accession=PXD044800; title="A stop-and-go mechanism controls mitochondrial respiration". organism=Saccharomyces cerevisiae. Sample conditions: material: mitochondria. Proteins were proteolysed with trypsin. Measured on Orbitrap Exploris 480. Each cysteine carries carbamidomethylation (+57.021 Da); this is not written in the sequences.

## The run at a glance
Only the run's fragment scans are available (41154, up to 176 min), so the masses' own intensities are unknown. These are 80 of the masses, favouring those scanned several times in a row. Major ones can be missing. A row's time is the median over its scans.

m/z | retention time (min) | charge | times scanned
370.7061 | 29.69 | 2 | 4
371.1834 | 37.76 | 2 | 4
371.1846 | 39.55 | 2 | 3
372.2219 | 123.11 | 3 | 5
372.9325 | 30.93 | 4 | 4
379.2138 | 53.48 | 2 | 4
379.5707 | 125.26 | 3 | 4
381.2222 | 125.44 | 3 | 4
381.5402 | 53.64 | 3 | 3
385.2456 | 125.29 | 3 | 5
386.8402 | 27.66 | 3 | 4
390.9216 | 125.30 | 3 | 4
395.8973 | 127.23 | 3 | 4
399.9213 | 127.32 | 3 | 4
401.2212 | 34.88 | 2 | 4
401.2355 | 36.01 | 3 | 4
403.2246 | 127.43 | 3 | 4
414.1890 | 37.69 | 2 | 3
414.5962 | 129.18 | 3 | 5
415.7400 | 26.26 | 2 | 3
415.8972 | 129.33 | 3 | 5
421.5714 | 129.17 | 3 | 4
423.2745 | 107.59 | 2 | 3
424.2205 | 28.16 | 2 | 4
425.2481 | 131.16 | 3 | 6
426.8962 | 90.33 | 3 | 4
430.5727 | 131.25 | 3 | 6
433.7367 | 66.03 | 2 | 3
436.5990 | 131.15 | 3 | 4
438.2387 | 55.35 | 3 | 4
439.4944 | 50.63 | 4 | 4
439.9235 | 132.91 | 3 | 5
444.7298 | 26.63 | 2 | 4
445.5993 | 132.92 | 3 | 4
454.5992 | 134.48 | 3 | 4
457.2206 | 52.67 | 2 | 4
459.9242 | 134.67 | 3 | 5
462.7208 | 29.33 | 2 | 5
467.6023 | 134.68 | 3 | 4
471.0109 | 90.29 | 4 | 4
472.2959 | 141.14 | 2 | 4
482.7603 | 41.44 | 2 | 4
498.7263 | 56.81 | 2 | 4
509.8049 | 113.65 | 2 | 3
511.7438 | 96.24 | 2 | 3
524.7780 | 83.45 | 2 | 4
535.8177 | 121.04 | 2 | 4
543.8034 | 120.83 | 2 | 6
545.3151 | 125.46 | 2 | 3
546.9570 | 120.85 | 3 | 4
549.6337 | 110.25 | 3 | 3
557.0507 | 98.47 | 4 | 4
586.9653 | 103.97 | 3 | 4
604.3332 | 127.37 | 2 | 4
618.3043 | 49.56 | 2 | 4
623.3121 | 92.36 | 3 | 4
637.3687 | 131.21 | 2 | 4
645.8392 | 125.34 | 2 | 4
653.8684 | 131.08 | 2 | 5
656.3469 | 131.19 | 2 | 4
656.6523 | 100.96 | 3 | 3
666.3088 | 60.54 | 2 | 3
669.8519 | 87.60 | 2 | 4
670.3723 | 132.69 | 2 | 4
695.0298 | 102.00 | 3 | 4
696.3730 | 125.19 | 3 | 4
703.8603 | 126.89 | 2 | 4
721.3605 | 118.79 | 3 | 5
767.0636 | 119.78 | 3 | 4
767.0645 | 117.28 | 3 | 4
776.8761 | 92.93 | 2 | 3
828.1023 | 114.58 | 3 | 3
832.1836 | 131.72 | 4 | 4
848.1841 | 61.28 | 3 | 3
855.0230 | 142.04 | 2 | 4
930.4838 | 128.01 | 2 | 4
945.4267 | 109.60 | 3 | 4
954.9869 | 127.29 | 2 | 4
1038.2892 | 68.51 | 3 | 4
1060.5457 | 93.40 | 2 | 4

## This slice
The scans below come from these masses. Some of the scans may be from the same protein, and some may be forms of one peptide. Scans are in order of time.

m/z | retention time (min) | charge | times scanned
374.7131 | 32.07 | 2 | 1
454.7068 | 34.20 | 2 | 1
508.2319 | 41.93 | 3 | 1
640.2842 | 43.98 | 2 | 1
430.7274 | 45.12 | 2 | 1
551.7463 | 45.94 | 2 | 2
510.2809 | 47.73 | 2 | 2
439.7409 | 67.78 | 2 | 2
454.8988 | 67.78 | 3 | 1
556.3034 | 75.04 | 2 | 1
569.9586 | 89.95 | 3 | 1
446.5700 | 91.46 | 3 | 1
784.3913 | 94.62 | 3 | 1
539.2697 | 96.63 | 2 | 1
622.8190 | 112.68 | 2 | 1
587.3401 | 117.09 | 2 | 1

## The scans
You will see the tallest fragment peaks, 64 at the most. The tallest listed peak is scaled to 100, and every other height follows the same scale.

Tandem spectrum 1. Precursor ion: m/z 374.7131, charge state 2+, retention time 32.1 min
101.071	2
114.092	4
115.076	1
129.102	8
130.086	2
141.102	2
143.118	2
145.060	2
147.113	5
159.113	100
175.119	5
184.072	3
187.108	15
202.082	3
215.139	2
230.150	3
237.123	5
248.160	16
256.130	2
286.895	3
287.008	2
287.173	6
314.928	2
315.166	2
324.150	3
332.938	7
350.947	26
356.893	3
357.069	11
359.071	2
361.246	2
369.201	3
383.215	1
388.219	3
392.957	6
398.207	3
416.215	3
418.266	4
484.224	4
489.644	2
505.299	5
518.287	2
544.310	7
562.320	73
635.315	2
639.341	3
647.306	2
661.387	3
Top hit: SVGSGLTK (99%)
From: Mitochondrial COX1 translation regulator PET309 (PET309, P32522)
Matched peaks: 159.113 is a2; 562.320 is y6; 248.160 is y2; 187.108 is b2; 129.102 is y1-18; 544.310 is y6-18; 505.299 is y5; 147.113 is y1; 418.266 is y4; 184.072 is int(GSG-18); 230.150 is y2-18; 202.082 is int(GSG); 661.387 is y7; 315.166 is int(GSGL); 215.139 is int(LT); 361.246 is y3; 130.086 is y1-17; 145.060 is int(GS)

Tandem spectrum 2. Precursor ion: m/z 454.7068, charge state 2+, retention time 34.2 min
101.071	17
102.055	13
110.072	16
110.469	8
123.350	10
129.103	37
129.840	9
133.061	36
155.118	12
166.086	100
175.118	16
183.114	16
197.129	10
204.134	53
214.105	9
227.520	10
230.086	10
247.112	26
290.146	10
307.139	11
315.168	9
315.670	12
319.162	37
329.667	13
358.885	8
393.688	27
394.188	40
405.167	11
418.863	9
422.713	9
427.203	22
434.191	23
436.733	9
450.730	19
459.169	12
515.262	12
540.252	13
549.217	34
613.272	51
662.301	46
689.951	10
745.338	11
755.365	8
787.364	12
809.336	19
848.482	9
Top hit: unknown

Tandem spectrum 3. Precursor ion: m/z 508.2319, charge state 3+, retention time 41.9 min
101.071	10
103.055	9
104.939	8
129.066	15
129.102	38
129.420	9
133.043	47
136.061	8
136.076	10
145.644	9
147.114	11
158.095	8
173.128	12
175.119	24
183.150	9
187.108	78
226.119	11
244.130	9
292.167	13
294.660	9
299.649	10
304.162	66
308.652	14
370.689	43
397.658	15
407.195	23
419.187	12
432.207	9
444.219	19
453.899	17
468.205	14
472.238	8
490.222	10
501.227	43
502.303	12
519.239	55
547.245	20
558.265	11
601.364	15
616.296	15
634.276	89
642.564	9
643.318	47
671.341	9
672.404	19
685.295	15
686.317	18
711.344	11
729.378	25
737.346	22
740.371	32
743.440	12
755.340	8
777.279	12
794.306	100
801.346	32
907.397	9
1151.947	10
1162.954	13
Top hit: DKSTSPLCSQDER (99%)
From: Mitochondrial COX1 translation regulator PET309 (PET309, P32522)
Matched peaks: 794.306 is y6; 634.276 is y5; 304.162 is y2; 519.239 is b5; 133.043 is Imm-C(cam); 501.227 is b5-18; 729.378 is b7; 175.119 is y1; 547.245 is y4; 616.296 is b6; 397.658 is y6^2; 308.652 is b6^2; 777.279 is y6-17; 419.187 is y3; 226.119 is b2-18; 101.071 is Imm-Q; 299.649 is b6-18^2; 907.397 is y7; 244.130 is b2; 432.207 is b4; 158.095 is y1-17

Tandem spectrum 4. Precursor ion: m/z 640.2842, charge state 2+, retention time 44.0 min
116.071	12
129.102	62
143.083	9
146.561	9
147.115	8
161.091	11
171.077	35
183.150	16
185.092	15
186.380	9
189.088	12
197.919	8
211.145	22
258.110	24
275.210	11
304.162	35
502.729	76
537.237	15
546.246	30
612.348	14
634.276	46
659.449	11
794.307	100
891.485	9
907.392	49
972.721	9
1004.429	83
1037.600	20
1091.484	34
Compared with scan 3, this peptide measures about 243.12 Da lighter. Shared peaks include scan 3's y2, y5, y6 and y7. Shifted by that mass: that scan's b4 to 189.088 (b2 here).
Top hit: STSPLCSQDER (99%)
From: Mitochondrial COX1 translation regulator PET309 (PET309, P32522)
Matched peaks: 794.307 is y6; 502.729 is y8^2; 907.392 is y7; 634.276 is y5; 171.077 is b2-18; 304.162 is y2; 1091.484 is y9; 546.246 is y9^2; 258.110 is b3-18; 211.145 is int(PL); 183.150 is int(PL-28); 185.092 is int(SP); 537.237 is y9-18^2; 189.088 is b2; 161.091 is a2

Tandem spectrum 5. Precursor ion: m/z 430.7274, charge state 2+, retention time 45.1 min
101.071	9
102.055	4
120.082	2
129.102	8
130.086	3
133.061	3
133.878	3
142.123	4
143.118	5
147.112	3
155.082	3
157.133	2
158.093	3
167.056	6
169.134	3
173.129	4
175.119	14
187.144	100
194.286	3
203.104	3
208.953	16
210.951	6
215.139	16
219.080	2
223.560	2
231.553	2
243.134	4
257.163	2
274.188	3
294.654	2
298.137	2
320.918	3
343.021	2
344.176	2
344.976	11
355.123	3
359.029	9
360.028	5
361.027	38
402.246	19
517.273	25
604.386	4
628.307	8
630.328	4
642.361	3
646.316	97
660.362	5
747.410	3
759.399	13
Top hit: TLEDQVR (99%)
From: Mitochondrial COX1 translation regulator PET309 (PET309, P32522)
Matched peaks: 187.144 is a2; 646.316 is y5; 517.273 is y4; 402.246 is y3; 215.139 is b2; 175.119 is y1; 759.399 is y6; 101.071 is Imm-Q; 628.307 is y5-18; 102.055 is Imm-E; 243.134 is int(LE); 274.188 is y2; 158.093 is y1-17; 257.163 is y2-17

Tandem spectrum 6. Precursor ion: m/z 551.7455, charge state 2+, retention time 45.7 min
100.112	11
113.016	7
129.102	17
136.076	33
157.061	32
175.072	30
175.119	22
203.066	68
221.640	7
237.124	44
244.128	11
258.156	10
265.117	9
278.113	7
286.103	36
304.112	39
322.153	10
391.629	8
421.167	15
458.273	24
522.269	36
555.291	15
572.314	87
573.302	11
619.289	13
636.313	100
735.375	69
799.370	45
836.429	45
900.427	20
Top hit: SDTYNSIM[Oxidation]R (99%)
From: Mitochondrial COX1 translation regulator PET309 (PET309, P32522)
Matched peaks: 636.313 is y5; 572.314 is y5-64; 735.375 is y6-64; 203.066 is b2; 799.370 is y6; 836.429 is y7-64; 237.124 is int(TY-28); 304.112 is b3; 286.103 is b3-18; 522.269 is y4; 136.076 is Imm-Y; 175.072 is a2; 458.273 is y4-64; 175.119 is y1; 900.427 is y7; 619.289 is y5-17; 322.153 is y2; 258.156 is y2-64; 265.117 is int(TY); 278.113 is int(YN)

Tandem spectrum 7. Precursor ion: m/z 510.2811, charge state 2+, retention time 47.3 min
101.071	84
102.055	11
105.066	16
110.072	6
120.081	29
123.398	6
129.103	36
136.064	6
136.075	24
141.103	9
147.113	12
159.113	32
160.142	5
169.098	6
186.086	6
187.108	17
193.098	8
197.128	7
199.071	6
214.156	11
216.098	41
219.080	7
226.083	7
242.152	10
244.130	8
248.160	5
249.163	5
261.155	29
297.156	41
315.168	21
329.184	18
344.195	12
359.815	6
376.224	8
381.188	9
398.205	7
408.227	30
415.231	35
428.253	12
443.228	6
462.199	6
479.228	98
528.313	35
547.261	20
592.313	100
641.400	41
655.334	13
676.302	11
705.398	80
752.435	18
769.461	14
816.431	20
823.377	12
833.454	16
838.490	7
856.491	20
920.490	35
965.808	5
Top hit: VSQLIAM[Oxidation]NK (99%)
From: Mitochondrial COX1 translation regulator PET309 (PET309, P32522)
Matched peaks: 592.313 is y5; 479.228 is y4; 101.071 is Imm-Q; 705.398 is y6; 297.156 is b3-18; 216.098 is int(SQ); 641.400 is y6-64; 129.103 is y1-18; 920.490 is y8; 528.313 is y5-64; 415.231 is y4-64; 159.113 is a2; 261.155 is y2; 315.168 is b3; 856.491 is y8-64; 816.431 is y7-17; 329.184 is int(SQL); 187.108 is b2; 833.454 is y7; 769.461 is y7-64; 147.113 is y1; 344.195 is y3-64; 428.253 is b4; 214.156 is int(QL-28); 242.152 is int(QL); 244.130 is y2-17; 219.080 is int(AM[Oxidation]); 169.098 is b2-18; 462.199 is y4-17

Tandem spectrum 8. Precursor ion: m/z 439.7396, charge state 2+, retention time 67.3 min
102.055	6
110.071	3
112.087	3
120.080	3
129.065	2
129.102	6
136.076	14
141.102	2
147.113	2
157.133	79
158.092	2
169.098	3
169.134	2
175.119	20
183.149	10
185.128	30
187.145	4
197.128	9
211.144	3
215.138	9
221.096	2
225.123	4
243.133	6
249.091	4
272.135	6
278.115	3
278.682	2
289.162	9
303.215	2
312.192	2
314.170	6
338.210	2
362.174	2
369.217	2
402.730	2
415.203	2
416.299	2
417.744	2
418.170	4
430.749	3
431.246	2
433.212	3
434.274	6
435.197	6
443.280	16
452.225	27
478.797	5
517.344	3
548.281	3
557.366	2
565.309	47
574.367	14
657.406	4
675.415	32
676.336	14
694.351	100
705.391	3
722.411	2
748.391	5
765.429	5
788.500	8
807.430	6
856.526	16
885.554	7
Top hit: ALELYNR (99%)
From: Mitochondrial COX1 translation regulator PET309 (PET309, P32522)
Matched peaks: 694.351 is y5; 157.133 is a2; 565.309 is y4; 185.128 is b2; 452.225 is y3; 175.119 is y1; 136.076 is Imm-Y; 676.336 is y5-18; 289.162 is y2; 215.138 is int(LE-28); 435.197 is y3-17; 272.135 is y2-17; 314.170 is b3; 243.133 is int(LE); 102.055 is Imm-E; 807.430 is y6; 225.123 is int(LE-18); 278.115 is int(YN); 548.281 is y4-17; 112.087 is Imm-R-17; 158.092 is y1-17
Probably mixed in: M[Oxidation]TIAPITGTIKR, 3+, precursor 439.92. Ions: 249.091 is b2; 303.215 is y2; 362.174 is b3; 416.299 is y3; 433.212 is b4; 517.344 is y4; 574.367 is y5; 675.415 is y6; 788.500 is y7; 885.554 is y8

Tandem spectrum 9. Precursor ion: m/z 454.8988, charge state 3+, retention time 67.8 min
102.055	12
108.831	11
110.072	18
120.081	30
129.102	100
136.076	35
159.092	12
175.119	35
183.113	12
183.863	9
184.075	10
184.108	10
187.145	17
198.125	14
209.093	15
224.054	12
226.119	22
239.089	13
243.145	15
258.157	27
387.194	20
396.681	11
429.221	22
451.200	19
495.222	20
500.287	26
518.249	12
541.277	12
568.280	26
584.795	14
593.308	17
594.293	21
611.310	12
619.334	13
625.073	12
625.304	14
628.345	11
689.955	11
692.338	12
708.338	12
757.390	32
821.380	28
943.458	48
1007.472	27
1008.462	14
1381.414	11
Top hit: INKWEQIEM[Oxidation]R (99%)
From: Mitochondrial COX1 translation regulator PET309 (PET309, P32522)
Matched peaks: 943.458 is y7-64; 175.119 is y1; 821.380 is y6; 1007.472 is y7; 258.157 is y2-64; 568.280 is y8^2; 429.221 is int(NKW); 495.222 is y7-18^2; 451.200 is y3; 593.308 is y9-64^2; 625.304 is y9^2; 102.055 is Imm-E; 159.092 is Imm-W; 692.338 is y5; 628.345 is y5-64

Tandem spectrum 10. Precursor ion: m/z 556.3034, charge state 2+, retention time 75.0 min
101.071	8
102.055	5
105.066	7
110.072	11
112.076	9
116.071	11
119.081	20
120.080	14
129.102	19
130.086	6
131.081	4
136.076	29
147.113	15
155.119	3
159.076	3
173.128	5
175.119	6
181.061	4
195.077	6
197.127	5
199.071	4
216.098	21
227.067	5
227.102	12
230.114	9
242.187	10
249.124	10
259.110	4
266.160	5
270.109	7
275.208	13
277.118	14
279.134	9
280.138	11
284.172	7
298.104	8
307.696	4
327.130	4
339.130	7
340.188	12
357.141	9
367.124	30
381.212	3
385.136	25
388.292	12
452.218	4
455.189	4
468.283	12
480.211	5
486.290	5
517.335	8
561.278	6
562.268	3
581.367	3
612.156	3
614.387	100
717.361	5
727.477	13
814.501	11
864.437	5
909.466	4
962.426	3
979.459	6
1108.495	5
Top hit: [Gln->pyro-Glu]-QDASLPELKK (99%)
From: Mitochondrial COX1 translation regulator PET309 (PET309, P32522)
Matched peaks: 614.387 is y5; 367.124 is b4-18; 385.136 is b4; 129.102 is y1-18; 147.113 is y1; 275.208 is y2; 727.477 is y6; 227.102 is int(PE); 388.292 is y3; 340.188 is int(LPE); 468.283 is int(PELK); 814.501 is y7; 242.187 is int(LK); 357.141 is a4; 298.104 is b3; 101.071 is Imm-Q; 517.335 is y4; 270.109 is a3; 130.086 is y1-17; 227.067 is b2; 480.211 is b5-18; 102.055 is Imm-E; 199.071 is a2; 131.081 is int(AS-28); 307.696 is y5^2; 159.076 is int(AS)

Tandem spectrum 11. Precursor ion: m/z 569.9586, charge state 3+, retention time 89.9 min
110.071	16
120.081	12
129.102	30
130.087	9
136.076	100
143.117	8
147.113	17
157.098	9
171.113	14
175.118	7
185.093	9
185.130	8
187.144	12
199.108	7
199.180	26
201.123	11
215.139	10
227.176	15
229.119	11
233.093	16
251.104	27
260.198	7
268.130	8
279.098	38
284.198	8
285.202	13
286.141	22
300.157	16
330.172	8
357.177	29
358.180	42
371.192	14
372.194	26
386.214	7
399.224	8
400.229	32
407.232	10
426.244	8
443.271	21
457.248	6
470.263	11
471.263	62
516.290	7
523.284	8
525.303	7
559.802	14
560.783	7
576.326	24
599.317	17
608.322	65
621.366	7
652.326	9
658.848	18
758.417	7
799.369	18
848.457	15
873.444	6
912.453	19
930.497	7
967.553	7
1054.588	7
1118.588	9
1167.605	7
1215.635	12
Top hit: YDITPSTATHTIM[Oxidation]LK (99%)
From: Mitochondrial COX1 translation regulator PET309 (PET309, P32522)
Matched peaks: 136.076 is Imm-Y; 608.322 is y11^2; 279.098 is b2; 129.102 is y1-18; 357.177 is int(PSTA); 251.104 is a2; 576.326 is y11-64^2; 286.141 is int(TPS); 658.848 is y12^2; 147.113 is y1; 599.317 is y11-18^2; 110.071 is Imm-H; 559.802 is y10^2; 1215.635 is y11; 407.232 is y3; 1118.588 is y10; 130.087 is y1-17; 268.130 is int(TPS-18); 399.224 is int(ITPS); 621.366 is y5; 516.290 is y9^2; 758.417 is y6; 260.198 is y2; 1054.588 is y10-64; 930.497 is y8; 967.553 is y9-64; 457.248 is y8-17^2
Probably mixed in: ILIM[Oxidation]EYVGGK, 2+, precursor 569.81. Ions: 227.176 is b2; 523.284 is y5; 652.326 is y6; 799.369 is y7; 912.453 is y8

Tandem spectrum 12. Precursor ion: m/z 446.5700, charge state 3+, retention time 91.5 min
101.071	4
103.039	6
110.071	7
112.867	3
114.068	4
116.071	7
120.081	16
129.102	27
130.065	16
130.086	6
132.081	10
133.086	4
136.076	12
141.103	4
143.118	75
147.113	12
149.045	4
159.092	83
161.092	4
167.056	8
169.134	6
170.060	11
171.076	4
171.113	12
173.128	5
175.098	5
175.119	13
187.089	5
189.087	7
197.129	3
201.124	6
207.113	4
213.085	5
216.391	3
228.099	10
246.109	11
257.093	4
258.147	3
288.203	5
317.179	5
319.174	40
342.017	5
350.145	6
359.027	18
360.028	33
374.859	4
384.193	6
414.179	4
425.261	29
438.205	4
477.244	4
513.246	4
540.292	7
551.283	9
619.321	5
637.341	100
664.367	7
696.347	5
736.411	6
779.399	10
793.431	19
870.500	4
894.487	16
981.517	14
Top hit: GIWSTGVPDHIR (99%)
From: Mitochondrial COX1 translation regulator PET309 (PET309, P32522)
Matched peaks: 637.341 is y5; 159.092 is Imm-W; 143.118 is a2; 319.174 is y5^2; 425.261 is y3; 793.431 is y7; 894.487 is y8; 981.517 is y9; 175.119 is y1; 171.113 is b2; 246.109 is int(STG); 228.099 is int(STG-18); 540.292 is y4; 110.071 is Imm-H; 189.087 is int(ST); 736.411 is y6; 169.134 is int(VP-28); 350.145 is int(PDH); 288.203 is y2; 619.321 is y5-18; 161.092 is int(ST-28); 171.076 is int(ST-18); 258.147 is int(TGV); 197.129 is int(VP)

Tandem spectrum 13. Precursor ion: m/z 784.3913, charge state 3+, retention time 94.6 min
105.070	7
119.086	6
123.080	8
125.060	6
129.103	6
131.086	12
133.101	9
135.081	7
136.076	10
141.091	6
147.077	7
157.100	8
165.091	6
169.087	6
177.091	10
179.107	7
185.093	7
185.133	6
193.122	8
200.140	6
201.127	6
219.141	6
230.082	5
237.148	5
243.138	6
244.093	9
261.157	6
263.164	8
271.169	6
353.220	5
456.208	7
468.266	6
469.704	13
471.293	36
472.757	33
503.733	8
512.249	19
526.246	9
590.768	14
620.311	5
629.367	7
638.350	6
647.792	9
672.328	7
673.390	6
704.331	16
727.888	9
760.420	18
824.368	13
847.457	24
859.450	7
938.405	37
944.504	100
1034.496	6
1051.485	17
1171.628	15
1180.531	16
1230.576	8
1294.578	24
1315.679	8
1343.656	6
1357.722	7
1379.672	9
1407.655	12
Top hit: YM[Oxidation]DRIENIENLPSSTTPNIK (99%)
From: Mitochondrial COX1 translation regulator PET309 (PET309, P32522)
Matched peaks: 944.504 is y9; 938.405 is b7; 471.293 is y4; 472.757 is y9^2; 847.457 is y8; 1294.578 is b10; 760.420 is y7; 1051.485 is b8; 1180.531 is b9; 704.331 is b11^2; 1171.628 is y11; 590.768 is b9^2; 469.704 is b7^2; 824.368 is b6; 1407.655 is b11; 136.076 is Imm-Y; 647.792 is b10^2; 244.093 is int(EN); 526.246 is b8^2; 1379.672 is a11; 1230.576 is b10-64; 179.107 is y3-17^2; 185.093 is int(PS); 129.103 is y1-18; 1343.656 is b11-64; 673.390 is y6

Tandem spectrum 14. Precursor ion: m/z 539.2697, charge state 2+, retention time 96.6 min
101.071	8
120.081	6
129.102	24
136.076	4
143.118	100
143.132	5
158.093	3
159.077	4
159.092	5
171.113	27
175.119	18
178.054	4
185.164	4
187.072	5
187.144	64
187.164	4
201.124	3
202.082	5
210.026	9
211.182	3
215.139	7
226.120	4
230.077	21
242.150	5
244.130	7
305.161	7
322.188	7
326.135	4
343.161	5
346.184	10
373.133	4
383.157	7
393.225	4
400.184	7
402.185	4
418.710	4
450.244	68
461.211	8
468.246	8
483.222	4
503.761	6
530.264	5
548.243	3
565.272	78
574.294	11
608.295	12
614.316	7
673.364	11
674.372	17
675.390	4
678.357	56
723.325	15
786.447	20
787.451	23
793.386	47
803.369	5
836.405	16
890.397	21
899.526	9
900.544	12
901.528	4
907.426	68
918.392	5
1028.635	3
Top hit: GLNDLDGAFR (99%)
From: Mitochondrial COX1 translation regulator PET309 (PET309, P32522)
Matched peaks: 143.118 is a2; 565.272 is y5; 450.244 is y4; 907.426 is y8; 678.357 is y6; 793.386 is y7; 171.113 is b2; 230.077 is int(ND); 890.397 is y8-17; 175.119 is y1; 383.157 is b4-17; 305.161 is y2-17; 322.188 is y2; 400.184 is b4; 120.081 is Imm-F; 530.264 is precursor-18^2; 343.161 is int(LND); 202.082 is int(ND-28); 393.225 is y3; 548.243 is y5-17; 158.093 is y1-17
Probably mixed in: TIADADKIIVLDNGR, 3+, precursor 538.63. Ions: 215.139 is b2; 346.184 is y3; 461.211 is y4; 574.294 is y5; 673.364 is y6; 786.447 is y7; 899.526 is y8

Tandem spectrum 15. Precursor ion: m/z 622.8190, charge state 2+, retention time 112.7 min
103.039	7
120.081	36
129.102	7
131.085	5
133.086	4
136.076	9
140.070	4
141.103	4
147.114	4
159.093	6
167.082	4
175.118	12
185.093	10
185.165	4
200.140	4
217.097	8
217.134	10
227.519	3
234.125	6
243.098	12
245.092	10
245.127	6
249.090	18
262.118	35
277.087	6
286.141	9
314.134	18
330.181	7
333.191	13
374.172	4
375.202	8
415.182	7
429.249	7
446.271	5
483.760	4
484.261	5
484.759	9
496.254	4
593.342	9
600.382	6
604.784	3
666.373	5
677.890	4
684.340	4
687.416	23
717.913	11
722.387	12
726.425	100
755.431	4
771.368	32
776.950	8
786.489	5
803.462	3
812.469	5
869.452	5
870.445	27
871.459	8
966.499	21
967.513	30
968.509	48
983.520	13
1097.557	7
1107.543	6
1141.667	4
Top hit: FNLVSSTYWK (99%)
From: Mitochondrial COX1 translation regulator PET309 (PET309, P32522)
Matched peaks: 120.081 is Imm-F; 262.118 is b2; 771.368 is y6; 870.445 is y7; 966.499 is y8-17; 983.520 is y8; 333.191 is y2; 245.092 is b2-17; 136.076 is Imm-Y; 375.202 is b3; 1097.557 is y9; 129.102 is y1-18; 159.093 is Imm-W; 234.125 is a2; 496.254 is y3; 684.340 is y5; 147.114 is y1
Probably mixed in: M[Oxidation]EPFEFTLGR, 2+, precursor 621.80. Ions: 175.118 is y1; 277.087 is b2; 446.271 is y4; 593.342 is y5; 722.387 is y6; 869.452 is y7

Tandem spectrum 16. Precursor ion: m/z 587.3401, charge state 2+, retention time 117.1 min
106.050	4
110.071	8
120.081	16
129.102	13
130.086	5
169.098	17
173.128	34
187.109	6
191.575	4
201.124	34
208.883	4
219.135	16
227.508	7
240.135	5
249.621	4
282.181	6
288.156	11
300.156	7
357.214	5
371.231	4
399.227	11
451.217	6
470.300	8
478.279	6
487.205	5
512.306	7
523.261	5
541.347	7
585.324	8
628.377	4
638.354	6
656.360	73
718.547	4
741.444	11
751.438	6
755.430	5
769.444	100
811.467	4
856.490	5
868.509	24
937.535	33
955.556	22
Top hit: KEVIDALVSLS (99%)
From: Altered inheritance of mitochondria protein 46, mitochondrial (AIM46, P38885)
Matched peaks: 769.444 is b7; 656.360 is b6; 201.124 is y2-18; 937.535 is b9-18; 868.509 is b8; 955.556 is b9; 169.098 is int(VS-18); 219.135 is y2; 288.156 is y3-18; 399.227 is int(VIDA); 585.324 is b5; 470.300 is b4; 300.156 is int(IDA); 478.279 is b9^2; 638.354 is b6-18; 751.438 is b7-18; 187.109 is int(VS); 240.135 is b2-18; 357.214 is b3; 106.050 is y1; 371.231 is int(ALVS)

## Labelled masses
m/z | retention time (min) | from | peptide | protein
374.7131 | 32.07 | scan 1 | SVGSGLTK | PET309
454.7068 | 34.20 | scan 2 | unknown | -
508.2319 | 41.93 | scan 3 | DKSTSPLCSQDER | PET309
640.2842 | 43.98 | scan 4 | STSPLCSQDER | PET309
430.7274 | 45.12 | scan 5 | TLEDQVR | PET309
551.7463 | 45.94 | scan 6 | SDTYNSIM[Oxidation]R | PET309
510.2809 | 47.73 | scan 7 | VSQLIAM[Oxidation]NK | PET309
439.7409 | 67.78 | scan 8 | ALELYNR | PET309
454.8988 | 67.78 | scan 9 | INKWEQIEM[Oxidation]R | PET309
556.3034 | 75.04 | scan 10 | [Gln->pyro-Glu]-QDASLPELKK | PET309
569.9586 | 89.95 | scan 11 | YDITPSTATHTIM[Oxidation]LK | PET309
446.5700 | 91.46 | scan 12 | GIWSTGVPDHIR | PET309
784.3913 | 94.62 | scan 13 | YM[Oxidation]DRIENIENLPSSTTPNIK | PET309
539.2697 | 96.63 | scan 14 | GLNDLDGAFR | PET309
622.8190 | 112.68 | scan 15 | FNLVSSTYWK | PET309
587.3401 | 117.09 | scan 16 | KEVIDALVSLS | AIM46

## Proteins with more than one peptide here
- Scans 1, 3, 4, 5, 6, 7, 8, 9, 10, 11, 12, 13, 14 and 15: 14 peptides of Mitochondrial COX1 translation regulator PET309 (PET309, P32522). These scans cover residues 17-28, 33-45, 61-68, 121-130, 294-303, 410-424, 428-437, 700-706, 750-769, 782-790, 887-895, 909-915 and 936-945 of its 965 residues.